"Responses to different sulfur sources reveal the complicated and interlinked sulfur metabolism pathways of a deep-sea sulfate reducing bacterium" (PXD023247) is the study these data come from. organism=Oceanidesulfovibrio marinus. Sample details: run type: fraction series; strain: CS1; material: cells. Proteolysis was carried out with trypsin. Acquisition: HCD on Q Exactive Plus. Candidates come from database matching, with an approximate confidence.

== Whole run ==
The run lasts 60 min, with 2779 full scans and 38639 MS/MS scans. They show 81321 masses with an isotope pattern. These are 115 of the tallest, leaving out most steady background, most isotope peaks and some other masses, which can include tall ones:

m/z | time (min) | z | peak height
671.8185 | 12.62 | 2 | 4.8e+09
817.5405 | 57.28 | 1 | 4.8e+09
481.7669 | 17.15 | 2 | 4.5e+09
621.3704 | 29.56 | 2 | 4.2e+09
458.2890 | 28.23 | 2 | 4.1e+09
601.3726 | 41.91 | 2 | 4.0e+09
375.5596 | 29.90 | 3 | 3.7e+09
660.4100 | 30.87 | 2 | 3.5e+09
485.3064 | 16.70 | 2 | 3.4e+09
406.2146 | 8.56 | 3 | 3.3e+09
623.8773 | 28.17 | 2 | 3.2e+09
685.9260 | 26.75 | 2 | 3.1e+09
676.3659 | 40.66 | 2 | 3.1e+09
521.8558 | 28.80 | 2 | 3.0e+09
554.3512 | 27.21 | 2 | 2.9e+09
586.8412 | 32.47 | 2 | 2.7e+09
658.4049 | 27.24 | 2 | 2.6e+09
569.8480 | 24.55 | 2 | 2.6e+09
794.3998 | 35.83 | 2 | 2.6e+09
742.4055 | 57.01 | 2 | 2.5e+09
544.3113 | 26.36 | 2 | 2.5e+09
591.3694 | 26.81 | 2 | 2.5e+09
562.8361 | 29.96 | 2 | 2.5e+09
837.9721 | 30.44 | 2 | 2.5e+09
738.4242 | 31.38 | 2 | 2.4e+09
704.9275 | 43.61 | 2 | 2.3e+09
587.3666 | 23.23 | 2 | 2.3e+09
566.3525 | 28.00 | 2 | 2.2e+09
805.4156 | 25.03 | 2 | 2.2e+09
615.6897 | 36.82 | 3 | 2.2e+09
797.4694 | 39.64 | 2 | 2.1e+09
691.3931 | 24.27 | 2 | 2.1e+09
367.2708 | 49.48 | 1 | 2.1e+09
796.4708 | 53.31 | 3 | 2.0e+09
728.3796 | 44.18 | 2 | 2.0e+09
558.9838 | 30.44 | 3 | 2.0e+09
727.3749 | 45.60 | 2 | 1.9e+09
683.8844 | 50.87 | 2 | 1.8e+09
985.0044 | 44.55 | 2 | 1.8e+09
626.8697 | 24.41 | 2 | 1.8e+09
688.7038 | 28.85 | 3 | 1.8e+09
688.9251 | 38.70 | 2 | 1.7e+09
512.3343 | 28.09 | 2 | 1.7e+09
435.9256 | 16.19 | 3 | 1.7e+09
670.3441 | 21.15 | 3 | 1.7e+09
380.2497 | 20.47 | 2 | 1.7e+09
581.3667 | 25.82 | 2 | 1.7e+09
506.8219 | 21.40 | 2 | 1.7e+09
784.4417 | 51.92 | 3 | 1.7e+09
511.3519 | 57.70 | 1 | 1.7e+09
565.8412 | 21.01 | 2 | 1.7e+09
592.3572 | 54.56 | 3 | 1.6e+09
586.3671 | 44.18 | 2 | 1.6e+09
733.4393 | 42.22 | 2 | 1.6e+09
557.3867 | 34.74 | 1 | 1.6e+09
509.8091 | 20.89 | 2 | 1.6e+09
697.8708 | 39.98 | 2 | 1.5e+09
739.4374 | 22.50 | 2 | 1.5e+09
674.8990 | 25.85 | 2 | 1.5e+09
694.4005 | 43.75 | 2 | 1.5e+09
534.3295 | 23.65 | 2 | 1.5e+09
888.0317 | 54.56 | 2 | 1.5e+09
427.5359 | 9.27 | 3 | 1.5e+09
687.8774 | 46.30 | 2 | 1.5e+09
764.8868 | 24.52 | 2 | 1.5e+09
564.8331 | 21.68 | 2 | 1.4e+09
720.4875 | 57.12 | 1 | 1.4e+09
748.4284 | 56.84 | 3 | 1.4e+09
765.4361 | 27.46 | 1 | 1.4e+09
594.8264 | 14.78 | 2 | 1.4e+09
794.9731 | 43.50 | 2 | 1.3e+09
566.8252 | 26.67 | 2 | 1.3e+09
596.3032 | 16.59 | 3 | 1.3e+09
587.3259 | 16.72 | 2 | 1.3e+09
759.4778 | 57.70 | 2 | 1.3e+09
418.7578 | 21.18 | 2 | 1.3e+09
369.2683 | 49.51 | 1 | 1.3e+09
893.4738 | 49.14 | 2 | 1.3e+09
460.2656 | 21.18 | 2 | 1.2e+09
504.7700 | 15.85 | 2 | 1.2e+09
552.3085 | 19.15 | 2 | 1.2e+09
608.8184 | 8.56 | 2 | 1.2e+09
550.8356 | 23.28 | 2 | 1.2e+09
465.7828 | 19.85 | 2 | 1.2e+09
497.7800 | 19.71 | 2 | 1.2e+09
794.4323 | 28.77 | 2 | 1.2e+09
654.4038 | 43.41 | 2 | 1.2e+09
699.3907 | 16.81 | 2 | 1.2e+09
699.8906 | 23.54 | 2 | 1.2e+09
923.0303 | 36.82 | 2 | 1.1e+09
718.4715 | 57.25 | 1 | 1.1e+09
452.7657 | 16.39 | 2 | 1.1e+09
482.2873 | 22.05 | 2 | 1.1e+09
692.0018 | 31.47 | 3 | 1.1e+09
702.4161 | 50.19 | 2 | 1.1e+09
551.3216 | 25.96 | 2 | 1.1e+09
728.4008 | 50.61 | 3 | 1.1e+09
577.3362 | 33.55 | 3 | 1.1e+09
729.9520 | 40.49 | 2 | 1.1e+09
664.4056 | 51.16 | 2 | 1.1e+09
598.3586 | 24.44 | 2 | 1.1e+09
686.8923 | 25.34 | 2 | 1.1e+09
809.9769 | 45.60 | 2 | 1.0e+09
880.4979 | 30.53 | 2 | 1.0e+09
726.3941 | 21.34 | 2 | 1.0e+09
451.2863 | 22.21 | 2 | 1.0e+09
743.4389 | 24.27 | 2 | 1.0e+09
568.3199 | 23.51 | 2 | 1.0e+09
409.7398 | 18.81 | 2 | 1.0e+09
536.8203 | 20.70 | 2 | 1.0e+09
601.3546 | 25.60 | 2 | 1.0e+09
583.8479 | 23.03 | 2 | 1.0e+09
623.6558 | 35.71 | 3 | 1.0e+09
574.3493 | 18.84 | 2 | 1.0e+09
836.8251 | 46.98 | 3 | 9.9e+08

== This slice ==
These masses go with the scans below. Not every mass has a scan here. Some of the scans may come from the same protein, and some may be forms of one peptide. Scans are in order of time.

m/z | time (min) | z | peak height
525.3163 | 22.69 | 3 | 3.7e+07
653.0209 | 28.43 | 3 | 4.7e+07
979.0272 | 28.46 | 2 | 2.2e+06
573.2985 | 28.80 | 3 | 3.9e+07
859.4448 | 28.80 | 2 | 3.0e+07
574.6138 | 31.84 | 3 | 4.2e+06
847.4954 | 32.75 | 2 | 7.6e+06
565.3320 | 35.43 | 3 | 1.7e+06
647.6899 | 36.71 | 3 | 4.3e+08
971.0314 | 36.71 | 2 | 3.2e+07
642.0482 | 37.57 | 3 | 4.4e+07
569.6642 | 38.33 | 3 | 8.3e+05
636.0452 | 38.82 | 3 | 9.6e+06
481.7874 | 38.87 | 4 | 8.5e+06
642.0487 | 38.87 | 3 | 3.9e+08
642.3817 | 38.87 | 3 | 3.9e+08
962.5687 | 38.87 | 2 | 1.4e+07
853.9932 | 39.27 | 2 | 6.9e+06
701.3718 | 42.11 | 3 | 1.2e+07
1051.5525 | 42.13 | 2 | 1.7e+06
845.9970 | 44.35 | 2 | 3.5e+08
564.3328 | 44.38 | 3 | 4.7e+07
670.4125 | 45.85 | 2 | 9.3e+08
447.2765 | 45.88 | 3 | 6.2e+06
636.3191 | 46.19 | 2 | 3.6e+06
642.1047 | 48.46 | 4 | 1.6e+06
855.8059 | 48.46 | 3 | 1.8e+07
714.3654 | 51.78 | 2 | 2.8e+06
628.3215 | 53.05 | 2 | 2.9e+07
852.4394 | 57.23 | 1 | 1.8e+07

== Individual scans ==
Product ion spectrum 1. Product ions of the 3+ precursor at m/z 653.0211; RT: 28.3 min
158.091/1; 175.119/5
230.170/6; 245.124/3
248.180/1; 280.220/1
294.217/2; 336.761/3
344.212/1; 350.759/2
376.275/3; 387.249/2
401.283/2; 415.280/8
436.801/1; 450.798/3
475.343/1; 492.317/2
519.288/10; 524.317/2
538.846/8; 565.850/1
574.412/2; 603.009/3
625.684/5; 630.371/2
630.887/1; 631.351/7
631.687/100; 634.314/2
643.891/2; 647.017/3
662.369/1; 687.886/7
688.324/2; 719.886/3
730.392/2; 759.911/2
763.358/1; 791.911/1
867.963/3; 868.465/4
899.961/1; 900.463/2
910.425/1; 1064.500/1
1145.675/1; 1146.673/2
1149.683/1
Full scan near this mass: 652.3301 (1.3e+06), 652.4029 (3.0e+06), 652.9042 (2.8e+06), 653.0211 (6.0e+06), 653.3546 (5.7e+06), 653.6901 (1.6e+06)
Annotation: 175.119 (y1 +R) | 519.288 (y5) | 634.314 (y6 +D) | 763.358 (y7 +E) | 910.425 (y8 +F) | 294.217 (b1++ +[TMT6plex]-K[TMT6plex]) | 350.759 (b2++ +I) | 415.280 (b3++ +E) | 450.798 (b4++ +A) | 524.317 (b5++ +M[Oxidation]) | 662.369 (b7++ +FE) | 719.886 (b8++ +D) | 791.911 (b10++ +GS) | 158.091 (y1-NH3) | 245.124 (y2-NH3) | 1064.500 (y10-CH4SO) | 631.687 (parent-CH4SO+++) | 647.017 (parent-H2O+++) | 230.170 (cleaved tag)
Call: [TMT6plex]-K[TMT6plex]IEAM[Oxidation]FEDGSISR
Reliability: 99%
Protein: Small ribosomal subunit protein uS2 (rpsB, A0A6P1ZKW0)

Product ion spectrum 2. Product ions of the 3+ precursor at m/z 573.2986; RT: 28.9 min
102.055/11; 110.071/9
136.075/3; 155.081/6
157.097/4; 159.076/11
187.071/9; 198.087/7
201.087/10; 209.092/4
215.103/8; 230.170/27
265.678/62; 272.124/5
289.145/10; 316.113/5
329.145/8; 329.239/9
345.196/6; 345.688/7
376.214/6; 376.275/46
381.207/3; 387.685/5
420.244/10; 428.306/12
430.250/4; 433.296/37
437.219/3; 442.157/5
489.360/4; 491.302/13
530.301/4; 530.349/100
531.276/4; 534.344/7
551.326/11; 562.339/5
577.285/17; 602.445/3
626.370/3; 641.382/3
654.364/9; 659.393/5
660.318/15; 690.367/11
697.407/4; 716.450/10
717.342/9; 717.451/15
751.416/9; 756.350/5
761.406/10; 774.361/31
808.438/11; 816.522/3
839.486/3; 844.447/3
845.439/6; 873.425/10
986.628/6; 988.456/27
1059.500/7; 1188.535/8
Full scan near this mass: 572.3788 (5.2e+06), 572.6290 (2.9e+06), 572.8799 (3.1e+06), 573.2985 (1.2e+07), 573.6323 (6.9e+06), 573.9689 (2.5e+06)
Annotation: 376.275 (y1 +K[TMT6plex]) | 433.296 (y2 +G) | 530.349 (y3 +P) | 265.678 (y3++) | 659.393 (y4 +E) | 345.196 (b1 +[TMT6plex]-D) | 531.276 (b2 +W) | 660.318 (b3 +E) | 717.342 (b4 +G) | 774.361 (b5 +G) | 873.425 (b6 +V) | 988.456 (b7 +D) | 1059.500 (b8 +A) | 1188.535 (b9 +E) | 641.382 (y4-H2O) | 756.350 (b5-H2O) | 845.439 (a6) | 155.081 (PG internal) | 157.097 (GV internal) | 159.076 (EG-CO internal) | 187.071 (EG internal) | 201.087 (AE internal) | 215.103 (VD internal) | 272.124 (GVD internal) | 316.113 (DAE internal) | 329.145 (GGVD internal) | 102.055 (imm E) | 230.170 (cleaved tag)
Call: [TMT6plex]-DWEGGVDAEPGK[TMT6plex]
Reliability: 99%
Protein: Phosphoglycerate kinase (pgk, A0A6P1ZLI5)

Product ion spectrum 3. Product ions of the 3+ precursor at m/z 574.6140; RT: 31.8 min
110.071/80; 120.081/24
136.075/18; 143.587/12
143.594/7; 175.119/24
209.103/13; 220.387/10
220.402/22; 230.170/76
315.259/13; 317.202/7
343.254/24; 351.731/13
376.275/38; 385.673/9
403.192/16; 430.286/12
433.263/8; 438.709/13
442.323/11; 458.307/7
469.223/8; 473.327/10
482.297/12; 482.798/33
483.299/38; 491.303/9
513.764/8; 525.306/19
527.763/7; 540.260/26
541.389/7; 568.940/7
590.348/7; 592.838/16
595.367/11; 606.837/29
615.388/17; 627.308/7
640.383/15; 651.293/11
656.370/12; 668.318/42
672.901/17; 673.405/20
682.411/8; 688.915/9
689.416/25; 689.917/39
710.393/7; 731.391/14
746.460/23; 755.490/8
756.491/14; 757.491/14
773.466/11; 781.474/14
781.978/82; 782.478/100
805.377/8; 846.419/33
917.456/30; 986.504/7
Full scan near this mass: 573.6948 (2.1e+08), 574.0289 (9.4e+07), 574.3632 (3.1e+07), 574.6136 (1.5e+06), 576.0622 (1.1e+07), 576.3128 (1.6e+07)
Annotation: 175.119 (y1 +R) | 469.223 (y3 +MY) | 540.260 (y4 +A) | 668.318 (y5 +Q) | 805.377 (y6 +H) | 403.192 (y6++) | 438.709 (y7++ +A) | 317.202 (b1 +[TMT6plex]-S) | 430.286 (b2 +I) | 731.391 (b4 +WD) | 846.419 (b5 +D) | 917.456 (b6 +A) | 527.763 (b7++ +H) | 627.308 (b9++ +QA) | 651.293 (y5-NH3) | 568.940 (parent-NH3+++) | 110.071 (imm H) | 136.075 (imm Y) | 230.170 (cleaved tag)
Call: [TMT6plex]-SIWDDAHQAMYR
Reliability: 99%
Protein: Rrf2 family transcriptional regulator (DQK91_07405, A0A6P1ZJP3)

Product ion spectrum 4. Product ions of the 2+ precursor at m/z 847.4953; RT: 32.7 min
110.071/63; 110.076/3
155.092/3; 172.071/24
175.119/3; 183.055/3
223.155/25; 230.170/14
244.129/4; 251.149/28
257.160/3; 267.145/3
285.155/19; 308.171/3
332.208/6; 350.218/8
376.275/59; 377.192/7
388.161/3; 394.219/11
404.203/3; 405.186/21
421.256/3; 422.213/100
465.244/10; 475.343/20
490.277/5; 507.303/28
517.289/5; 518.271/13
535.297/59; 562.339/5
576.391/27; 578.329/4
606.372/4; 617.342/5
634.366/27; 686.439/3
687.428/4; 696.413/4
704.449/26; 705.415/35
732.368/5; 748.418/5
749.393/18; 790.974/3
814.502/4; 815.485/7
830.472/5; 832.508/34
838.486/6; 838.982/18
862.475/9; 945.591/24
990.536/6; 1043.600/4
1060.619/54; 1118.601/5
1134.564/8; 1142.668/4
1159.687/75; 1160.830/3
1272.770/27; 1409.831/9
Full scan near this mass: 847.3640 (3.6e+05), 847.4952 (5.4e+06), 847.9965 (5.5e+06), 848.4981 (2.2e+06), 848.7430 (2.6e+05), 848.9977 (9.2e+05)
Annotation: 376.275 (y1 +K[TMT6plex]) | 475.343 (y2 +V) | 576.391 (y3 +T) | 704.449 (y4 +Q) | 832.508 (y5 +Q) | 945.591 (y6 +L) | 1060.619 (y7 +D) | 1159.687 (y8 +V) | 1272.770 (y9 +I) | 1409.831 (y10 +H) | 705.415 (y10++) | 172.071 (b2 +NG) | 285.155 (b3 +I) | 422.213 (b4 +H) | 535.297 (b5 +I) | 634.366 (b6 +V) | 749.393 (b7 +D) | 862.475 (b8 +L) | 990.536 (b9 +Q) | 1118.601 (b10 +Q) | 686.439 (y4-H2O) | 687.428 (y4-NH3) | 814.502 (y5-H2O) | 815.485 (y5-NH3) | 1043.600 (y7-NH3) | 1142.668 (y8-NH3) | 696.413 (y10-H2O++) | 267.145 (b3-H2O) | 404.203 (b4-H2O) | 405.186 (b4-NH3) | 517.289 (b5-H2O) | 518.271 (b5-NH3) | 617.342 (b6-NH3) | 732.368 (b7-NH3) | 257.160 (a3) | 394.219 (a4) | 507.303 (a5) | 606.372 (a6) | 838.486 (parent-H2O++) | 838.982 (parent-NH3++) | 223.155 (IH-CO internal) | 251.149 (IH internal) | 308.171 (GIH internal) | 350.218 (HIV internal) | 421.256 (GIHI internal) | 465.244 (HIVD internal) | 110.071 (imm H) | 230.170 (cleaved tag)
Call: NGIHIVDLQQTVK[TMT6plex]
Reliability: 99%
Protein: Small ribosomal subunit protein uS2 (rpsB, A0A6P1ZKW0)

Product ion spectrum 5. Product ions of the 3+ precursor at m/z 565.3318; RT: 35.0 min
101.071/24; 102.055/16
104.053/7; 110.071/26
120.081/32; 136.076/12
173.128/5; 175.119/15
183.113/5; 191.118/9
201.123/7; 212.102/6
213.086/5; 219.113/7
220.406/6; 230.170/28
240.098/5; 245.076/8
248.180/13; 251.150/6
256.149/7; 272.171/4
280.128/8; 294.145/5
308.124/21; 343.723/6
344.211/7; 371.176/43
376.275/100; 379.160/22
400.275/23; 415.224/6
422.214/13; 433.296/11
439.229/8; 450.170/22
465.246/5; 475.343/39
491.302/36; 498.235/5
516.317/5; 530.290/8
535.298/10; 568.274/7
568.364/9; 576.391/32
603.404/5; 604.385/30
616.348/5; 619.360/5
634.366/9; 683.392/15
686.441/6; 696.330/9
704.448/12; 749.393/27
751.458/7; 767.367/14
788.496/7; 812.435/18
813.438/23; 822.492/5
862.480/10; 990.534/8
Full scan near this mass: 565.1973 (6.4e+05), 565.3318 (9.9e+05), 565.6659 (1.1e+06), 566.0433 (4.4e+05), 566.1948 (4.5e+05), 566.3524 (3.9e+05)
The same neutral mass as scan 4, in a different charge state, but 2 min later. Shared peaks include scan 4's b6, b7, b8, b9, y1, y2, y3 and y4.
Annotation: 376.275 (y1 +K[TMT6plex]) | 475.343 (y2 +V) | 576.391 (y3 +T) | 704.448 (y4 +Q) | 422.214 (b4) | 535.298 (b5 +I) | 634.366 (b6 +V) | 749.393 (b7 +D) | 862.480 (b8 +L) | 990.534 (b9 +Q) | 686.441 (y4-H2O) | 343.723 (y4-H2O++) | 344.211 (y4-NH3++) | 465.246 (HIVD internal) | 101.071 (imm Q) | 110.071 (imm H) | 230.170 (cleaved tag)
Call: NGIHIVDLQQTVK[TMT6plex]
Reliability: 99%
Protein: Small ribosomal subunit protein uS2 (rpsB, A0A6P1ZKW0)

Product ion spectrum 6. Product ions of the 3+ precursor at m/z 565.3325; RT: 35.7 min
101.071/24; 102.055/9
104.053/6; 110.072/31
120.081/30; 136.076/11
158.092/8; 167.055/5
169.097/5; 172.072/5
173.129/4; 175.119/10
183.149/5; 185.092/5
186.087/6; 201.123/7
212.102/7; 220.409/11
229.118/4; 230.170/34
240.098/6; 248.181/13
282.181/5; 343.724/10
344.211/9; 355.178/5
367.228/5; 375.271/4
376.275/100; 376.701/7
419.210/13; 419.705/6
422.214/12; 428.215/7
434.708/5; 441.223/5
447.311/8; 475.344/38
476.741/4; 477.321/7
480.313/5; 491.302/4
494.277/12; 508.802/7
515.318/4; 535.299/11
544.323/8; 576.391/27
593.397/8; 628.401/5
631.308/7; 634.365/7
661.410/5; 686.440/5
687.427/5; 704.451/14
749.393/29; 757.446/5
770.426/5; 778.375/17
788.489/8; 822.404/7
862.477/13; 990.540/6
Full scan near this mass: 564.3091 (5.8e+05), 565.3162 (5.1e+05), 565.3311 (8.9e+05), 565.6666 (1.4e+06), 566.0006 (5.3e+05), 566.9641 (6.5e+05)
Same neutral mass as scan 4, at another charge, but 3 min later. Shared peaks include scan 4's b6, b7, b8, b9, y1, y2, y3 and y4.
Annotation: 376.275 (y1 +K[TMT6plex]) | 475.344 (y2 +V) | 576.391 (y3 +T) | 704.451 (y4 +Q) | 172.072 (b2 +NG) | 422.214 (b4 +IH) | 535.299 (b5 +I) | 634.365 (b6 +V) | 749.393 (b7 +D) | 862.477 (b8 +L) | 990.540 (b9 +Q) | 686.440 (y4-H2O) | 687.427 (y4-NH3) | 343.724 (y4-H2O++) | 173.129 (TV-CO internal) | 201.123 (TV internal) | 229.118 (DL internal) | 101.071 (imm Q) | 110.072 (imm H) | 230.170 (cleaved tag)
Call: NGIHIVDLQQTVK[TMT6plex]
Reliability: 99%
Protein: Small ribosomal subunit protein uS2 (rpsB, A0A6P1ZKW0)

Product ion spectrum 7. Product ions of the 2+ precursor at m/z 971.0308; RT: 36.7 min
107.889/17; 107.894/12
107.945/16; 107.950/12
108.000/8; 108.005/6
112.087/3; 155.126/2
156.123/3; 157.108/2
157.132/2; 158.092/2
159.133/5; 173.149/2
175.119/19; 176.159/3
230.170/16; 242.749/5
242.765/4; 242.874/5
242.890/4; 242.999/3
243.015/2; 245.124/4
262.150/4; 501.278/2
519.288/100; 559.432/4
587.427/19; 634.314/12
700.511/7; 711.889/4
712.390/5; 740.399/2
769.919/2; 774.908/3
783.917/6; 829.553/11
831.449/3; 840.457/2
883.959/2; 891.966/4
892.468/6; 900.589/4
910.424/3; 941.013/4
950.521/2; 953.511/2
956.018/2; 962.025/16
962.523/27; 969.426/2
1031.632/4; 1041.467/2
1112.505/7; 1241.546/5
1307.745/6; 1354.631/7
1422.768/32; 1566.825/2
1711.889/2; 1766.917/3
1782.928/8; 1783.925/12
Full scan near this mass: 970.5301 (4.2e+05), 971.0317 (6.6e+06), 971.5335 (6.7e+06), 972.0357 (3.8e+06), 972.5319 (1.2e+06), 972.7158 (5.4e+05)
Relative to scan 1, this peptide measures about 15.99 Da lighter. Recurring here: scan 1's y1, y5, y6 and y8. Moved by the same mass, divided by the ion's charge: that scan's b8++ to 711.889, b10++ to 783.917.
Annotation: 175.119 (y1 +R) | 262.150 (y2 +S) | 519.288 (y5 +GSI) | 634.314 (y6 +D) | 910.424 (y8 +FE) | 1041.467 (y9 +M) | 1112.505 (y10 +A) | 1241.546 (y11 +E) | 1354.631 (y12 +I) | 587.427 (b1 +[TMT6plex]-K[TMT6plex]) | 700.511 (b2 +I) | 829.553 (b3 +E) | 900.589 (b4 +A) | 1031.632 (b5 +M) | 1307.745 (b7 +FE) | 1422.768 (b8 +D) | 711.889 (b8++) | 740.399 (b9++ +G) | 1566.825 (b10 +S) | 783.917 (b10++) | 840.457 (b11++ +I) | 157.108 (y1-H2O) | 158.092 (y1-NH3) | 245.124 (y2-NH3) | 501.278 (y5-H2O) | 774.908 (b10-H2O++) | 831.449 (b11-H2O++) | 559.432 (a1) | 962.025 (parent-H2O++) | 962.523 (parent-NH3++) | 112.087 (imm R-NH3) | 230.170 (cleaved tag) | 712.390 (b8++ isotope)
Call: [TMT6plex]-K[TMT6plex]IEAMFEDGSISR
Reliability: 99%
Protein: Small ribosomal subunit protein uS2 (rpsB, A0A6P1ZKW0)

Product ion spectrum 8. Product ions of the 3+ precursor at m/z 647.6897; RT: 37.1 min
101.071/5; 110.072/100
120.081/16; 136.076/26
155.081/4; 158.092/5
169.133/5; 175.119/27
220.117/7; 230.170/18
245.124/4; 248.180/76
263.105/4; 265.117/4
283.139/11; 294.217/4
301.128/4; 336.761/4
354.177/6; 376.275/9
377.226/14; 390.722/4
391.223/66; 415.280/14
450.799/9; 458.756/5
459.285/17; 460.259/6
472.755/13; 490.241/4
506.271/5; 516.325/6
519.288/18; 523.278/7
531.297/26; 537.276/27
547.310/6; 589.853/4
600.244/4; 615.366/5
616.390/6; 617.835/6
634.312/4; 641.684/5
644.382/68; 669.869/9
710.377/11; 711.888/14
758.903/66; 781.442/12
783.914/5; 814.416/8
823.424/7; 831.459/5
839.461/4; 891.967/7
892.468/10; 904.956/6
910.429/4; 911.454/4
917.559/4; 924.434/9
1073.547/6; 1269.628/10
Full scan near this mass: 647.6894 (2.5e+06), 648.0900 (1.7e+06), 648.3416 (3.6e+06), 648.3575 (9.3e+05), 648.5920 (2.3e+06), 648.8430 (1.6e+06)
The same neutral mass as scan 7, in a different charge state and at about the same time. Shared peaks include scan 7's b8++, b10++, y1, y5, y6 and y8.
Annotation: 175.119 (y1 +R) | 519.288 (y5) | 634.312 (y6 +D) | 910.429 (y8 +FE) | 294.217 (b1++ +[TMT6plex]-K[TMT6plex]) | 415.280 (b3++ +IE) | 450.799 (b4++ +A) | 589.853 (b6++ +MF) | 711.888 (b8++ +ED) | 783.914 (b10++ +GS) | 158.092 (y1-NH3) | 245.124 (y2-NH3) | 831.459 (b11-H2O++) | 641.684 (parent-H2O+++) | 120.081 (imm F) | 230.170 (cleaved tag)
Call: [TMT6plex]-K[TMT6plex]IEAMFEDGSISR
Reliability: 99%
Protein: Small ribosomal subunit protein uS2 (rpsB, A0A6P1ZKW0)

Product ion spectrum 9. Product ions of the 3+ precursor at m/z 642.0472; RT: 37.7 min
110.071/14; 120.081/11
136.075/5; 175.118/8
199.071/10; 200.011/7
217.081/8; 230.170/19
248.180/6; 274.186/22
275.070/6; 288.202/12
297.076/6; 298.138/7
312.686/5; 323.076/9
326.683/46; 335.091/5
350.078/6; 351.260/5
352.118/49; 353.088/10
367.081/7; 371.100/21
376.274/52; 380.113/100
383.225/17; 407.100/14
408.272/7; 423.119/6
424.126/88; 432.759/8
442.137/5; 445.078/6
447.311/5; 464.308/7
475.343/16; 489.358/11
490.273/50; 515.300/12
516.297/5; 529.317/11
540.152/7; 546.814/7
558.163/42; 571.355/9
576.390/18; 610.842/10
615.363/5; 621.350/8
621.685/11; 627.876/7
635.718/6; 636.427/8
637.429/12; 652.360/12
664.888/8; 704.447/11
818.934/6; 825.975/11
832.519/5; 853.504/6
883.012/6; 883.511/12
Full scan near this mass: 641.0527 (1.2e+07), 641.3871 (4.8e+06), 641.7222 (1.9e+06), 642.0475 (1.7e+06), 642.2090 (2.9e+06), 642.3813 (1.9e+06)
Relative to scan 4, the neutral mass is about 230.14 Da heavier. Shared peaks include scan 4's y1, y2, y3 and y4. Moved by the same mass: scan 4's b3 to 515.300, b4 to 652.360.
Annotation: 376.274 (y1 +K[TMT6plex]) | 475.343 (y2 +V) | 576.390 (y3 +T) | 704.447 (y4 +Q) | 515.300 (b3 +[TMT6plex]-N[Deamidated]GI) | 652.360 (b4 +H) | 326.683 (b4++) | 383.225 (b5++ +I) | 432.759 (b6++ +V) | 490.273 (b7++ +D) | 546.814 (b8++ +L) | 610.842 (b9++ +Q) | 627.876 (y9-H2O++) | 110.071 (imm H) | 230.170 (cleaved tag)
Call: [TMT6plex]-N[Deamidated]GIHIVDLQQTVK[TMT6plex]
Reliability: 95%
Protein: Small ribosomal subunit protein uS2 (rpsB, A0A6P1ZKW0)

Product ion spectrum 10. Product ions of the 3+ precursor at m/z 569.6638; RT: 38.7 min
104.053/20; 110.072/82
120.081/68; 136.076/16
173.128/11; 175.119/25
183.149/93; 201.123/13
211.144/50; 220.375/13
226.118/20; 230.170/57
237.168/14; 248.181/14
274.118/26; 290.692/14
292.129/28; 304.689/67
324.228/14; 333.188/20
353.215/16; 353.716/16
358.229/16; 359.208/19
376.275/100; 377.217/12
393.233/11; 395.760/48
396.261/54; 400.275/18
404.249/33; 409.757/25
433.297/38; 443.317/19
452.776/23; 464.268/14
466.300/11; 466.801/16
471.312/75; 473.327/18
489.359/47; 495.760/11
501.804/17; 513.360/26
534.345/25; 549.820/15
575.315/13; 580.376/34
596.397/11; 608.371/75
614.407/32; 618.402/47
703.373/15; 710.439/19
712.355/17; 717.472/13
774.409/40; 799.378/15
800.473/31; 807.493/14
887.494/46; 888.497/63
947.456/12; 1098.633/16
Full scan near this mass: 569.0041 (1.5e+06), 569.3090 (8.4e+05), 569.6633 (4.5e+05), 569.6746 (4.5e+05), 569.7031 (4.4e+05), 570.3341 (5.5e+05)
Annotation: 376.275 (y1 +K[TMT6plex]) | 489.359 (y2 +L) | 618.402 (y3 +E) | 717.472 (y4 +V) | 400.275 (b2 +[TMT6plex]-AV) | 513.360 (b3 +L) | 614.407 (b4 +T) | 596.397 (b4-H2O) | 104.053 (imm M) | 230.170 (cleaved tag)
Call: [TMT6plex]-AVLTM[Oxidation]NDVELK[TMT6plex]
Reliability: 99%
Protein: Phosphoglycerate kinase (pgk, A0A6P1ZLI5)

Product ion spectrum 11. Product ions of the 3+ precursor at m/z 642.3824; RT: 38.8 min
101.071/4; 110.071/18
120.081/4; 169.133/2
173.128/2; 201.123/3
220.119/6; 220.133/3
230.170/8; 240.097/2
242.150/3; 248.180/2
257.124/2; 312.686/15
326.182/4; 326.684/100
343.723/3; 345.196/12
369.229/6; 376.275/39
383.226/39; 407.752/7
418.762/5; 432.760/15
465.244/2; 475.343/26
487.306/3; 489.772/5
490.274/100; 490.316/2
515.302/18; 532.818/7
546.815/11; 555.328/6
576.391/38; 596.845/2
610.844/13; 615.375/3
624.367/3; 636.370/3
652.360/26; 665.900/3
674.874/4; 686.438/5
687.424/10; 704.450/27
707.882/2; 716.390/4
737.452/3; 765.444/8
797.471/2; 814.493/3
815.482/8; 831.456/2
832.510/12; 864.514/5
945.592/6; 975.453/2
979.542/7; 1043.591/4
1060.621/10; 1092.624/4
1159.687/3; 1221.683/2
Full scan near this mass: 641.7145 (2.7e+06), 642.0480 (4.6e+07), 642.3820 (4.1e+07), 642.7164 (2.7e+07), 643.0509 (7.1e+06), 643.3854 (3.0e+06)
Annotation: 376.275 (y1 +K[TMT6plex]) | 475.343 (y2 +V) | 576.391 (y3 +T) | 704.450 (y4 +Q) | 832.510 (y5 +Q) | 945.592 (y6 +L) | 1060.621 (y7 +D) | 1159.687 (y8 +V) | 345.196 (b1 +[TMT6plex]-N[Deamidated]) | 515.302 (b3 +GI) | 652.360 (b4 +H) | 326.684 (b4++) | 765.444 (b5 +I) | 383.226 (b5++) | 864.514 (b6 +V) | 432.760 (b6++) | 979.542 (b7 +D) | 490.274 (b7++) | 1092.624 (b8 +L) | 546.815 (b8++) | 610.844 (b9++ +Q) | 674.874 (b10++ +Q) | 686.438 (y4-H2O) | 687.424 (y4-NH3) | 343.723 (y4-H2O++) | 814.493 (y5-H2O) | 815.482 (y5-NH3) | 407.752 (y5-H2O++) | 1043.591 (y7-NH3) | 716.390 (b11-H2O++) | 487.306 (a3) | 624.367 (a4) | 737.452 (a5) | 636.370 (parent-NH3+++) | 173.128 (TV-CO internal) | 201.123 (TV internal) | 242.150 (LQ internal) | 257.124 (QQ internal) | 465.244 (HIVD internal) | 101.071 (imm Q) | 110.071 (imm H) | 230.170 (cleaved tag)
Call: [TMT6plex]-N[Deamidated]GIHIVDLQQTVK[TMT6plex] as its M+1 isotope
Reliability: 90%
Protein: Small ribosomal subunit protein uS2 (rpsB, A0A6P1ZKW0)

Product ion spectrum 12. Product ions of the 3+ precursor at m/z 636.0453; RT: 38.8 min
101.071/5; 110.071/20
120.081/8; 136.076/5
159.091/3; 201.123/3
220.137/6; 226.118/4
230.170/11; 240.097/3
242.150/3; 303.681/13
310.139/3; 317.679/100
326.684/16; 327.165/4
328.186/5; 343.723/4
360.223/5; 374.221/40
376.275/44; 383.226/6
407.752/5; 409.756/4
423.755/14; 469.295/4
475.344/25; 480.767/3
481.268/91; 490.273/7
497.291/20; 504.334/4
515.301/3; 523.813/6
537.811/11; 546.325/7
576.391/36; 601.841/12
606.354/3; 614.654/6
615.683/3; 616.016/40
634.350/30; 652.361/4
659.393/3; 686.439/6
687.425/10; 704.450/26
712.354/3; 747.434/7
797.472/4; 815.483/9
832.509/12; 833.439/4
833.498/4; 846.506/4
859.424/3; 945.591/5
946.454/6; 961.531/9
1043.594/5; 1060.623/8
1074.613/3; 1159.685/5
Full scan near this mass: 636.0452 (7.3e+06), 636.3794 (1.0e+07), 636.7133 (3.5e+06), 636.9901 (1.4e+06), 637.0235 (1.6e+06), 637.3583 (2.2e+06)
Compared with scan 4, the neutral mass is about 212.14 Da heavier. Shared peaks include that scan's y1, y2, y3, y4, y5, y6, y7 and y8. Shifted by that mass: that scan's b3 to 497.291, b4 to 634.350, b5 to 747.434, b6 to 846.506, b7 to 961.531.
Annotation: 376.275 (y1 +K[TMT6plex]) | 475.344 (y2 +V) | 576.391 (y3 +T) | 704.450 (y4 +Q) | 832.509 (y5 +Q) | 945.591 (y6 +L) | 1060.623 (y7 +D) | 1159.685 (y8 +V) | 497.291 (b3 +[TMT6plex]-N[Ammonia-loss]GI) | 634.350 (b4 +H) | 317.679 (b4++) | 747.434 (b5 +I) | 374.221 (b5++) | 846.506 (b6 +V) | 423.755 (b6++) | 961.531 (b7 +D) | 481.268 (b7++) | 1074.613 (b8 +L) | 537.811 (b8++) | 601.841 (b9++ +Q) | 686.439 (y4-H2O) | 687.425 (y4-NH3) | 343.723 (y4-H2O++) | 815.483 (y5-NH3) | 407.752 (y5-H2O++) | 1043.594 (y7-NH3) | 469.295 (a3) | 606.354 (a4) | 201.123 (TV internal) | 242.150 (LQ internal) | 328.186 (IVD internal) | 101.071 (imm Q) | 110.071 (imm H) | 230.170 (cleaved tag)
Call: [TMT6plex]-N[Ammonia-loss]GIHIVDLQQTVK[TMT6plex]
Reliability: 70%
Protein: Small ribosomal subunit protein uS2 (rpsB, A0A6P1ZKW0), if the peptide is right

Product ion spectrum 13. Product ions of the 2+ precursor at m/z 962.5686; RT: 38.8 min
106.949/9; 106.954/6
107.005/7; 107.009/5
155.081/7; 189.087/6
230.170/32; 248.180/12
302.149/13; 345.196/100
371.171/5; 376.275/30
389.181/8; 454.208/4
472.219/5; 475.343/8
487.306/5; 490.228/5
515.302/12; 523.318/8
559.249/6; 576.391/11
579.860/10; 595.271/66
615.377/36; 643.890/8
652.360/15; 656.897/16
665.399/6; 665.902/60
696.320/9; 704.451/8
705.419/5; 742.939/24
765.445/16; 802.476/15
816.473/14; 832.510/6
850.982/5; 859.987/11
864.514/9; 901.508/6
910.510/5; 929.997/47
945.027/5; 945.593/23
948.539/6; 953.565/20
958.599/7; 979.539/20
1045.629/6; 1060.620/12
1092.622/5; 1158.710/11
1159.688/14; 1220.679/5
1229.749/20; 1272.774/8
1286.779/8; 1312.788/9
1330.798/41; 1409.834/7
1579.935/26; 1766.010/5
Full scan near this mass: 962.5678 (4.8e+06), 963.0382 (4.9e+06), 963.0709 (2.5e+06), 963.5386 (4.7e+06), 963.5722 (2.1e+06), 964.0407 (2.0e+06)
The same neutral mass as scan 9, at another charge. Recurring here: scan 9's b3, b4, y1, y2, y3 and y4.
Annotation: 376.275 (y1 +K[TMT6plex]) | 475.343 (y2 +V) | 576.391 (y3 +T) | 704.451 (y4 +Q) | 832.510 (y5 +Q) | 945.593 (y6 +L) | 1060.620 (y7 +D) | 1159.688 (y8 +V) | 1272.774 (y9 +I) | 1409.834 (y10 +H) | 705.419 (y10++) | 1579.935 (y12 +GI) | 345.196 (b1 +[TMT6plex]-N[Deamidated]) | 515.302 (b3 +GI) | 652.360 (b4 +H) | 765.445 (b5 +I) | 864.514 (b6 +V) | 979.539 (b7 +D) | 1092.622 (b8 +L) | 1220.679 (b9 +Q) | 487.306 (a3) | 953.565 (parent-H2O++) | 230.170 (cleaved tag)
Call: [TMT6plex]-N[Deamidated]GIHIVDLQQTVK[TMT6plex]
Reliability: 99%
Protein: Small ribosomal subunit protein uS2 (rpsB, A0A6P1ZKW0)

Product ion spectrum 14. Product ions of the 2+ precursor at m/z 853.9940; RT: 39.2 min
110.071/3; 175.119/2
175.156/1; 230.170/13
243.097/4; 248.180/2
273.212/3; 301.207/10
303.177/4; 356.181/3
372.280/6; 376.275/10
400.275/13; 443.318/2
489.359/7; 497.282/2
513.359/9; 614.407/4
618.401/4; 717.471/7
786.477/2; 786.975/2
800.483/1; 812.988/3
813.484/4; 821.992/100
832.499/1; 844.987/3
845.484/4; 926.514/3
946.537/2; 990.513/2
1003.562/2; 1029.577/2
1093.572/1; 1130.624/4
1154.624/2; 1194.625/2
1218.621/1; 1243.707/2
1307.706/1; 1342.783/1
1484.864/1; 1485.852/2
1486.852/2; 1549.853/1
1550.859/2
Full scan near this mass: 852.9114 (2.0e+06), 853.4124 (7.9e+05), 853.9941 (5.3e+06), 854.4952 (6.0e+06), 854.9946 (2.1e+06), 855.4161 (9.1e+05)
The same neutral mass as scan 10, in a different charge state and at about the same time. The peaks in common include that scan's b2, b3, b4, y1, y2, y3 and y4.
Annotation: 376.275 (y1 +K[TMT6plex]) | 489.359 (y2 +L) | 618.401 (y3 +E) | 717.471 (y4 +V) | 832.499 (y5 +D) | 946.537 (y6 +N) | 1093.572 (y7 +M[Oxidation]) | 1194.625 (y8 +T) | 1307.706 (y9 +L) | 301.207 (b1 +[TMT6plex]-A) | 400.275 (b2 +V) | 513.359 (b3 +L) | 614.407 (b4 +T) | 990.513 (b7 +M[Oxidation]ND) | 1218.621 (b9 +VE) | 1029.577 (y7-CH4SO) | 1130.624 (y8-CH4SO) | 1243.707 (y9-CH4SO) | 1342.783 (y10-CH4SO) | 926.514 (b7-CH4SO) | 1154.624 (b9-CH4SO) | 273.212 (a1) | 372.280 (a2) | 821.992 (parent-CH4SO++) | 844.987 (parent-H2O++) | 845.484 (parent-NH3++) | 230.170 (cleaved tag)
Call: [TMT6plex]-AVLTM[Oxidation]NDVELK[TMT6plex]
Reliability: 99%
Protein: Phosphoglycerate kinase (pgk, A0A6P1ZLI5)

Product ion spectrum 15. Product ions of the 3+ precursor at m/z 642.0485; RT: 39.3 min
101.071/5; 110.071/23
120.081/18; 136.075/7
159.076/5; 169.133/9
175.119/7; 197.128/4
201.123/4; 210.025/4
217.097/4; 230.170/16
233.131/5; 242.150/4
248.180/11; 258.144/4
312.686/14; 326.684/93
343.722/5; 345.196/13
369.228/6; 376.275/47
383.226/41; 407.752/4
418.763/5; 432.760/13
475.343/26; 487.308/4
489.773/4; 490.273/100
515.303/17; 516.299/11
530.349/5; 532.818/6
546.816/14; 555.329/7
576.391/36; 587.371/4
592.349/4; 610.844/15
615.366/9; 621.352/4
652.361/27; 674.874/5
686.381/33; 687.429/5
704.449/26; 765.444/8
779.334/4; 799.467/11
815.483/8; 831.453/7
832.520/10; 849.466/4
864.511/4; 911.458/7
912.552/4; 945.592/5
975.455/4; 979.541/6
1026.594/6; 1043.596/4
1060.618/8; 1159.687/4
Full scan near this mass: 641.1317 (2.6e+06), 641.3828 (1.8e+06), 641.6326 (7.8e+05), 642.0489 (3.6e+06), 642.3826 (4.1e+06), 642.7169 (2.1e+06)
Same neutral mass as scan 13, in a different charge state. Shared peaks include that scan's b7, y1, y2, y3, y4, y6, y7 and y8.
Annotation: 376.275 (y1 +K[TMT6plex]) | 475.343 (y2 +V) | 576.391 (y3 +T) | 704.449 (y4 +Q) | 945.592 (y6 +LQ) | 1060.618 (y7 +D) | 1159.687 (y8 +V) | 345.196 (b1 +[TMT6plex]-N[Deamidated]) | 515.303 (b3 +GI) | 652.361 (b4 +H) | 326.684 (b4++) | 765.444 (b5 +I) | 383.226 (b5++) | 864.511 (b6 +V) | 432.760 (b6++) | 979.541 (b7 +D) | 490.273 (b7++) | 546.816 (b8++ +L) | 610.844 (b9++ +Q) | 674.874 (b10++ +Q) | 687.429 (y4-NH3) | 343.722 (y4-H2O++) | 815.483 (y5-NH3) | 407.752 (y5-H2O++) | 1043.596 (y7-NH3) | 487.308 (a3) | 201.123 (TV internal) | 242.150 (LQ internal) | 101.071 (imm Q) | 110.071 (imm H) | 230.170 (cleaved tag)
Call: [TMT6plex]-N[Deamidated]GIHIVDLQQTVK[TMT6plex]
Reliability: 99%
Protein: Small ribosomal subunit protein uS2 (rpsB, A0A6P1ZKW0)

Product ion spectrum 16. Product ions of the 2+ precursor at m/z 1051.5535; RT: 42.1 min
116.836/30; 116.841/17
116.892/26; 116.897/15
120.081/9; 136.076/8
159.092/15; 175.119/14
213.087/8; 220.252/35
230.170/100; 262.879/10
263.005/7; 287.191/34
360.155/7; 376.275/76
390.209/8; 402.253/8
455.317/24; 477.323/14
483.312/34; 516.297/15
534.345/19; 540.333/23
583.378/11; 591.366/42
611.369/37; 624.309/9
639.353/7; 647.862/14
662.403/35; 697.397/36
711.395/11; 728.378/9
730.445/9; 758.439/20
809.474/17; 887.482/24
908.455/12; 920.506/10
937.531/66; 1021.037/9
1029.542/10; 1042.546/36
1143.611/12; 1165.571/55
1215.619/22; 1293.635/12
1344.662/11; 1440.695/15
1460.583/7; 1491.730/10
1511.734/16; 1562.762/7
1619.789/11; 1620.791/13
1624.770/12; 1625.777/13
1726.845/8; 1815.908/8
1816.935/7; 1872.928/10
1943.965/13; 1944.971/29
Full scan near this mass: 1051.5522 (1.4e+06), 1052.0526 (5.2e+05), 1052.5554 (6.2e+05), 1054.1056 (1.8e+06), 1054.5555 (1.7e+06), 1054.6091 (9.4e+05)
Annotation: 376.275 (y1 +K[TMT6plex]) | 477.323 (y2 +T) | 534.345 (y3 +G) | 591.366 (y4 +G) | 662.403 (y5 +A) | 809.474 (y6 +F) | 937.531 (y7 +Q) | 1215.619 (y9 +YD) | 1344.662 (y10 +E) | 1491.730 (y11 +F) | 1562.762 (y12 +A) | 1619.789 (y13 +G) | 1815.908 (y15 +PV) | 908.455 (y15++) | 287.191 (b1 +[TMT6plex]-G) | 483.312 (b3 +PV) | 540.333 (b4 +G) | 611.369 (b5 +A) | 758.439 (b6 +F) | 887.482 (b7 +E) | 1165.571 (b9 +YD) | 1293.635 (b10 +Q) | 1440.695 (b11 +F) | 1511.734 (b12 +A) | 1625.777 (b14 +GG) | 920.506 (y7-NH3) | 455.317 (a3) | 583.378 (a5) | 730.445 (a6) | 1042.546 (parent-H2O++) | 120.081 (imm F) | 136.076 (imm Y) | 230.170 (cleaved tag) | 1620.791 (y13 isotope)
Call: [TMT6plex]-GPVGAFEYDQFAGGTK[TMT6plex]
Reliability: 99%
Protein: Phosphoglycerate kinase (pgk, A0A6P1ZLI5)

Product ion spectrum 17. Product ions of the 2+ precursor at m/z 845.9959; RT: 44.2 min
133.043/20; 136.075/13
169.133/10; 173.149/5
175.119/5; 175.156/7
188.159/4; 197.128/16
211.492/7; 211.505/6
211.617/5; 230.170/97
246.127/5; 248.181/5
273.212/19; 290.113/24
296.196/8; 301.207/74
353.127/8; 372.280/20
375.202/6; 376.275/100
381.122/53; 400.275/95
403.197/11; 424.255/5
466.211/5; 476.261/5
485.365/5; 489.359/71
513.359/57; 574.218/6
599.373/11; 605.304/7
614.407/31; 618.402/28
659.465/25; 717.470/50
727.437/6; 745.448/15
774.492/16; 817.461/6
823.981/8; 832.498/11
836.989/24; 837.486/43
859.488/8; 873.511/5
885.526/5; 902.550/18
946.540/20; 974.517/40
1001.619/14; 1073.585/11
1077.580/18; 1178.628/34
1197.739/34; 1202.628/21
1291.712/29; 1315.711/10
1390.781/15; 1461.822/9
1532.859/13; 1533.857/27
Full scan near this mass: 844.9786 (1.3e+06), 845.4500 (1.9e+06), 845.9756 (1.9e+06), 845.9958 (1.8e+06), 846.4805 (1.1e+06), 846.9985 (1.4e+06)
Relative to scan 10, this peptide measures about 15.99 Da lighter. The peaks in common include that scan's b2, b3, b4, y1, y2, y3 and y4.
Annotation: 376.275 (y1 +K[TMT6plex]) | 489.359 (y2 +L) | 618.402 (y3 +E) | 717.470 (y4 +V) | 832.498 (y5 +D) | 946.540 (y6 +N) | 1077.580 (y7 +M) | 1178.628 (y8 +T) | 1291.712 (y9 +L) | 1390.781 (y10 +V) | 301.207 (b1 +[TMT6plex]-A) | 400.275 (b2 +V) | 513.359 (b3 +L) | 614.407 (b4 +T) | 745.448 (b5 +M) | 859.488 (b6 +N) | 974.517 (b7 +D) | 1073.585 (b8 +V) | 1202.628 (b9 +E) | 1315.711 (b10 +L) | 727.437 (b5-H2O) | 273.212 (a1) | 372.280 (a2) | 485.365 (a3) | 836.989 (parent-H2O++) | 837.486 (parent-NH3++) | 230.170 (cleaved tag)
Call: [TMT6plex]-AVLTMNDVELK[TMT6plex]
Reliability: 99%
Protein: Phosphoglycerate kinase (pgk, A0A6P1ZLI5)

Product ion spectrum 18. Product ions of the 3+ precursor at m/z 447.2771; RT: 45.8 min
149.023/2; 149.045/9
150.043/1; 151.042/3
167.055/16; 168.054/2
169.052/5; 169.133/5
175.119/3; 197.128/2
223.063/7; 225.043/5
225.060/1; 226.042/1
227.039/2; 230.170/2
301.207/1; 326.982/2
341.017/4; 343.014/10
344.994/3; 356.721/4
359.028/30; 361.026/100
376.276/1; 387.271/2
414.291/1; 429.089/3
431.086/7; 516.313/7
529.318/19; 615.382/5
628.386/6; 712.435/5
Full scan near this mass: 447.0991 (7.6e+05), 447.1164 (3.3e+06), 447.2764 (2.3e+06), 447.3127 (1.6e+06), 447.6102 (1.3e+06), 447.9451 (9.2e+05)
Annotation: 175.119 (y1 +R) | 387.271 (y3 +LV) | 516.313 (y4 +E) | 615.382 (y5 +V) | 712.435 (y6 +P) | 356.721 (y6++) | 301.207 (b1 +[TMT6plex]-A) | 414.291 (b2 +L) | 529.318 (b3 +D) | 628.386 (b4 +V) | 230.170 (cleaved tag)
Call: [TMT6plex]-ALDVPVELVR
Reliability: 99%
Protein: Phosphoglycerate kinase (pgk, A0A6P1ZLI5)

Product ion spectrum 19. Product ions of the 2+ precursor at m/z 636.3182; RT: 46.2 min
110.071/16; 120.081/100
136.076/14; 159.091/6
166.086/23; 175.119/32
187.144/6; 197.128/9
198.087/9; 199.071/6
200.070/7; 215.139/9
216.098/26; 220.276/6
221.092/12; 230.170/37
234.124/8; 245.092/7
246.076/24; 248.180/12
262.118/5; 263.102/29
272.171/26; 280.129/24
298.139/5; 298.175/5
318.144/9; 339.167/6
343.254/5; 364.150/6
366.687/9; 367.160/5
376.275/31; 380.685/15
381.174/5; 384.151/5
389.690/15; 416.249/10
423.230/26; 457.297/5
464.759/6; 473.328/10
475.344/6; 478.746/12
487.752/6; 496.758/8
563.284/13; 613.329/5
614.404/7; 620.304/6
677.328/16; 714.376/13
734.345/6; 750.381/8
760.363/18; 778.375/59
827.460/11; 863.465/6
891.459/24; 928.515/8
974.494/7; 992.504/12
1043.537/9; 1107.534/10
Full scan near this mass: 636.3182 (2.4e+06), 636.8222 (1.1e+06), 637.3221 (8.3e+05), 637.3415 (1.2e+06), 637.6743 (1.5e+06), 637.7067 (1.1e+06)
Annotation: 166.086 (y1 +F) | 280.129 (y2 +N) | 381.174 (y3 +T) | 416.249 (b1 +[TMT6plex]-W) | 563.284 (b2 +M[Oxidation]) | 620.304 (b3 +G) | 677.328 (b4 +G) | 778.375 (b5 +T) | 891.459 (b6 +L) | 992.504 (b7 +T) | 262.118 (y2-H2O) | 263.102 (y2-NH3) | 364.150 (y3-NH3) | 613.329 (b4-CH4SO) | 714.376 (b5-CH4SO) | 760.363 (b5-H2O) | 827.460 (b6-CH4SO) | 974.494 (b7-H2O) | 750.381 (a5) | 863.465 (a6) | 198.087 (GGT-H2O internal) | 216.098 (GGT internal) | 120.081 (imm F) | 159.091 (imm W) | 230.170 (cleaved tag)
Call: [TMT6plex]-WM[Oxidation]GGTLTNF
Reliability: 98%
Protein: Small ribosomal subunit protein uS2 (rpsB, A0A6P1ZKW0)

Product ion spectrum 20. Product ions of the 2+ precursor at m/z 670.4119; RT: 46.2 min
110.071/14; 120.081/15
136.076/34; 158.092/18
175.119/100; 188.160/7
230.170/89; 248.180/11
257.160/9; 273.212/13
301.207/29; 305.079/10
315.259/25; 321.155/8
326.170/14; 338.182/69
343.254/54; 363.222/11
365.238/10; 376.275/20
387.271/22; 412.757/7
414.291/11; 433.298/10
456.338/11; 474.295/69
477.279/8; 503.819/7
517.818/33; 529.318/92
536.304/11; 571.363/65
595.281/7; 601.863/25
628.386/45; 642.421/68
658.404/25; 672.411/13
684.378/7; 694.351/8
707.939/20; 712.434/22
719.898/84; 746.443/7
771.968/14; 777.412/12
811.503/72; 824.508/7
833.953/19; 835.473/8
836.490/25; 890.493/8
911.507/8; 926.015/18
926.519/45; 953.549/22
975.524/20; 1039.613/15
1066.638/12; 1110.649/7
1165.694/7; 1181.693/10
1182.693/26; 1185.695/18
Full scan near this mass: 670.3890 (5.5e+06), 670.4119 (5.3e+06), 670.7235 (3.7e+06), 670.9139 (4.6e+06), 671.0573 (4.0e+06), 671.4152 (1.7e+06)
Same neutral mass as scan 18, in a different charge state and at about the same time. Shared peaks include scan 18's b1, b2, b3, b4, y1, y3 and y6.
Annotation: 175.119 (y1 +R) | 387.271 (y3 +LV) | 712.434 (y6 +PVE) | 811.503 (y7 +V) | 1039.613 (y9 +LD) | 301.207 (b1 +[TMT6plex]-A) | 414.291 (b2 +L) | 529.318 (b3 +D) | 628.386 (b4 +V) | 824.508 (b6 +PV) | 953.549 (b7 +E) | 1066.638 (b8 +L) | 1165.694 (b9 +V) | 158.092 (y1-NH3) | 257.160 (y2-NH3) | 273.212 (a1) | 326.170 (PVE internal) | 230.170 (cleaved tag)
Call: [TMT6plex]-ALDVPVELVR
Reliability: 99%
Protein: Phosphoglycerate kinase (pgk, A0A6P1ZLI5)

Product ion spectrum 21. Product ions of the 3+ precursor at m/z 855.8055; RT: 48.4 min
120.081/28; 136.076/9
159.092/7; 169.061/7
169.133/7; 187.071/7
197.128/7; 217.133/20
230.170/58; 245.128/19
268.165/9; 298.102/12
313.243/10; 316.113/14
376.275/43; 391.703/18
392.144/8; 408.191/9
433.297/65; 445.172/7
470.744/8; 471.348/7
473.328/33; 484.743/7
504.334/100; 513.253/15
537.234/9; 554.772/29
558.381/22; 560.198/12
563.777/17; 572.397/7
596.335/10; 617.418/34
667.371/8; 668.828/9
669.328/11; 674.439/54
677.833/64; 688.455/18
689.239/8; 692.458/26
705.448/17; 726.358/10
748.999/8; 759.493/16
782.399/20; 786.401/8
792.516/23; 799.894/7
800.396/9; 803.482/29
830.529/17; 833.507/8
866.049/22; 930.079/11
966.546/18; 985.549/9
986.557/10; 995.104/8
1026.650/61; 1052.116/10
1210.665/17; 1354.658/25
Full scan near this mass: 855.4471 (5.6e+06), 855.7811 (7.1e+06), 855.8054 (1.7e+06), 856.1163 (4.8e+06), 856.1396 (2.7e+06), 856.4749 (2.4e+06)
Annotation: 376.275 (y1 +K[TMT6plex]) | 504.334 (y2 +Q) | 617.418 (y3 +L) | 688.455 (y4 +A) | 759.493 (y5 +A) | 830.529 (y6 +A) | 1026.650 (y8 +PV) | 692.458 (y9++ +K[TMT6plex]) | 748.999 (y10++ +L) | 792.516 (y11++ +S) | 866.049 (y12++ +F) | 930.079 (y13++ +Q) | 1052.116 (y15++ +DE) | 187.071 (b2 +EG) | 316.113 (b3 +E) | 169.061 (b2-H2O) | 298.102 (b3-H2O) | 445.172 (b4-H2O) | 560.198 (b5-H2O) | 689.239 (b6-H2O) | 268.165 (PVA internal) | 392.144 (EFD internal) | 558.381 (SLK[TMT6plex] internal) | 705.448 (FSLK[TMT6plex] internal) | 120.081 (imm F) | 230.170 (cleaved tag)
Call: EGEFDEQFSLK[TMT6plex]PVAAALQK[TMT6plex]
Reliability: 99%
Protein: Phosphoglycerate kinase (pgk, A0A6P1ZLI5)

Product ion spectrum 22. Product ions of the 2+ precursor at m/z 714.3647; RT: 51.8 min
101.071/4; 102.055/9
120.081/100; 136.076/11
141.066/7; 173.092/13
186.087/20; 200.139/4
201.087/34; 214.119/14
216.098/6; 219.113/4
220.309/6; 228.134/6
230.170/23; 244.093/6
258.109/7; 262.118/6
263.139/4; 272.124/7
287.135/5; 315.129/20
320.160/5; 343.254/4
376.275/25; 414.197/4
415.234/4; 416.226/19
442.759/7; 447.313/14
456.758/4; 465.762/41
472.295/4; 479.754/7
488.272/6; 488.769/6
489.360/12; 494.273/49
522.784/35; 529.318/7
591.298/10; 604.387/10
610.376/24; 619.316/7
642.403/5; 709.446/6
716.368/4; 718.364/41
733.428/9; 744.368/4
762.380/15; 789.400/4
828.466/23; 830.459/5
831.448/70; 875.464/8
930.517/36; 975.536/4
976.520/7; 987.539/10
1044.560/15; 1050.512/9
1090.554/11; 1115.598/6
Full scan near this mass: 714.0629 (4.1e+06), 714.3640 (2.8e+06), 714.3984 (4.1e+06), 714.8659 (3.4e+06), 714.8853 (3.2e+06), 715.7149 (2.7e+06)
Annotation: 762.380 (b5) | 875.464 (b6 +L) | 976.520 (b7 +T) | 1090.554 (b8 +N) | 102.055 (y1-H2O) | 173.092 (y2-H2O) | 320.160 (y3-H2O) | 744.368 (b5-H2O) | 120.081 (imm F) | 230.170 (cleaved tag)
Call: [TMT6plex]-WMGGTLTNFAT
Reliability: 65%
Protein: Small ribosomal subunit protein uS2 (rpsB, A0A6P1ZKW0), if the peptide is right

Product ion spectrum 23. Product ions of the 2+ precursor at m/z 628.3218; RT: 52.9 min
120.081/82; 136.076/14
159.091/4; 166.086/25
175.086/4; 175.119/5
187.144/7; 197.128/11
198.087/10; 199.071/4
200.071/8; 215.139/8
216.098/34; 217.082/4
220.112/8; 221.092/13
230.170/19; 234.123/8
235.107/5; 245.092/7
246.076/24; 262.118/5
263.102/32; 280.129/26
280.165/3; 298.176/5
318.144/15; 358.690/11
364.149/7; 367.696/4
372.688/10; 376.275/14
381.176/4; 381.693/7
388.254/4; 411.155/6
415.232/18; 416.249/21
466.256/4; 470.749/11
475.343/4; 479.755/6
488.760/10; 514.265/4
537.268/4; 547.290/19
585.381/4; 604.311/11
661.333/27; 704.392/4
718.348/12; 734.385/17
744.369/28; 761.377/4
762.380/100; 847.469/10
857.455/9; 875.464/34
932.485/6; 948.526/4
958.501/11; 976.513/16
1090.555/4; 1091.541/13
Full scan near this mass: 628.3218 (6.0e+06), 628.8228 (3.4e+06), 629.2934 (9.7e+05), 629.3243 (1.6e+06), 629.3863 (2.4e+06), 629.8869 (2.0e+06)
Compared with scan 19, the neutral mass is about 15.99 Da lighter. The peaks in common include that scan's b1, y1, y2 and y3. Moved by the same mass: that scan's b2 to 547.290, b3 to 604.311, b4 to 661.333, b5 to 762.380, b6 to 875.464.
Annotation: 166.086 (y1 +F) | 280.129 (y2 +N) | 381.176 (y3 +T) | 416.249 (b1 +[TMT6plex]-W) | 547.290 (b2 +M) | 604.311 (b3 +G) | 661.333 (b4 +G) | 762.380 (b5 +T) | 875.464 (b6 +L) | 976.513 (b7 +T) | 1090.555 (b8 +N) | 262.118 (y2-H2O) | 263.102 (y2-NH3) | 364.149 (y3-NH3) | 744.369 (b5-H2O) | 857.455 (b6-H2O) | 958.501 (b7-H2O) | 388.254 (a1) | 734.385 (a5) | 847.469 (a6) | 187.144 (TL-CO internal) | 197.128 (TL-H2O internal) | 198.087 (TN-H2O internal) | 215.139 (TL internal) | 216.098 (TN internal) | 120.081 (imm F) | 159.091 (imm W) | 230.170 (cleaved tag)
Call: [TMT6plex]-WMGGTLTNF
Reliability: 99%
Protein: Small ribosomal subunit protein uS2 (rpsB, A0A6P1ZKW0)

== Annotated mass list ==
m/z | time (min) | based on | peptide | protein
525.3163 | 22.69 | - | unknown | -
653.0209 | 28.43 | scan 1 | [TMT6plex]-K[TMT6plex]IEAM[Oxidation]FEDGSISR | rpsB
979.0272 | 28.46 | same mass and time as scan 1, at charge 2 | [TMT6plex]-K[TMT6plex]IEAM[Oxidation]FEDGSISR | rpsB
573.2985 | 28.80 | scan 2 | [TMT6plex]-DWEGGVDAEPGK[TMT6plex] | pgk
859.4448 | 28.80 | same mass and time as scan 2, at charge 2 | [TMT6plex]-DWEGGVDAEPGK[TMT6plex] | pgk
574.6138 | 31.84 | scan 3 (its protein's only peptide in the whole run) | [TMT6plex]-SIWDDAHQAMYR | Rrf2 family transcriptional regulator (A0A6P1ZJP3) (rests on one peptide)
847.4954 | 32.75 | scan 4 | NGIHIVDLQQTVK[TMT6plex] | rpsB
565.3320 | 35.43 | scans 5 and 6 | NGIHIVDLQQTVK[TMT6plex] | rpsB
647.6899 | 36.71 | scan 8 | [TMT6plex]-K[TMT6plex]IEAMFEDGSISR | rpsB
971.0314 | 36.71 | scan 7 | [TMT6plex]-K[TMT6plex]IEAMFEDGSISR | rpsB
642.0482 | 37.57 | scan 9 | [TMT6plex]-N[Deamidated]GIHIVDLQQTVK[TMT6plex] | rpsB
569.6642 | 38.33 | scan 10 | [TMT6plex]-AVLTM[Oxidation]NDVELK[TMT6plex] | pgk
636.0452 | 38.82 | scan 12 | [TMT6plex]-N[Ammonia-loss]GIHIVDLQQTVK[TMT6plex] (uncertain) | rpsB, if the peptide is right
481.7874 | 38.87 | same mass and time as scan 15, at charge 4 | [TMT6plex]-N[Deamidated]GIHIVDLQQTVK[TMT6plex] | rpsB
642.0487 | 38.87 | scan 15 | [TMT6plex]-N[Deamidated]GIHIVDLQQTVK[TMT6plex] | rpsB
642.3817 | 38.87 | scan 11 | [TMT6plex]-N[Deamidated]GIHIVDLQQTVK[TMT6plex] as its M+1 isotope | rpsB
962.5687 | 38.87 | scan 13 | [TMT6plex]-N[Deamidated]GIHIVDLQQTVK[TMT6plex] | rpsB
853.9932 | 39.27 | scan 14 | [TMT6plex]-AVLTM[Oxidation]NDVELK[TMT6plex] | pgk
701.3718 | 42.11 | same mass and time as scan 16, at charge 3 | [TMT6plex]-GPVGAFEYDQFAGGTK[TMT6plex] | pgk
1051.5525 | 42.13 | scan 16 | [TMT6plex]-GPVGAFEYDQFAGGTK[TMT6plex] | pgk
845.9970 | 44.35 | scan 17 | [TMT6plex]-AVLTMNDVELK[TMT6plex] | pgk
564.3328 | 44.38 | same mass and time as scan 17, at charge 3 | [TMT6plex]-AVLTMNDVELK[TMT6plex] | pgk
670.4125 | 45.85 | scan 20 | [TMT6plex]-ALDVPVELVR | pgk
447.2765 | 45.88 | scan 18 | [TMT6plex]-ALDVPVELVR | pgk
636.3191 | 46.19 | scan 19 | [TMT6plex]-WM[Oxidation]GGTLTNF | rpsB
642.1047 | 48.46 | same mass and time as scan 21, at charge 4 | EGEFDEQFSLK[TMT6plex]PVAAALQK[TMT6plex] | pgk
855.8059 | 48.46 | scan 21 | EGEFDEQFSLK[TMT6plex]PVAAALQK[TMT6plex] | pgk
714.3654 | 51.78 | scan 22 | [TMT6plex]-WMGGTLTNFAT (uncertain) | rpsB, if the peptide is right
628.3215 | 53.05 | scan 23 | [TMT6plex]-WMGGTLTNF | rpsB
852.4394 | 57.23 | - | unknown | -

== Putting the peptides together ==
- Scans 1, 4, 5, 6, 7, 8, 9, 11, 13, 15, 19 and 23: 3 peptides of Small ribosomal subunit protein uS2 (rpsB, A0A6P1ZKW0). These scans cover residues 36-48, 96-104 and 116-128 of its 313 residues. Scans 12 and 22 may belong here too.
- Scans 2, 10, 14, 16, 17, 18, 20 and 21: 5 peptides of Phosphoglycerate kinase (pgk, A0A6P1ZLI5). These scans cover residues 2-12, 65-105 and 313-328 of its 392 residues.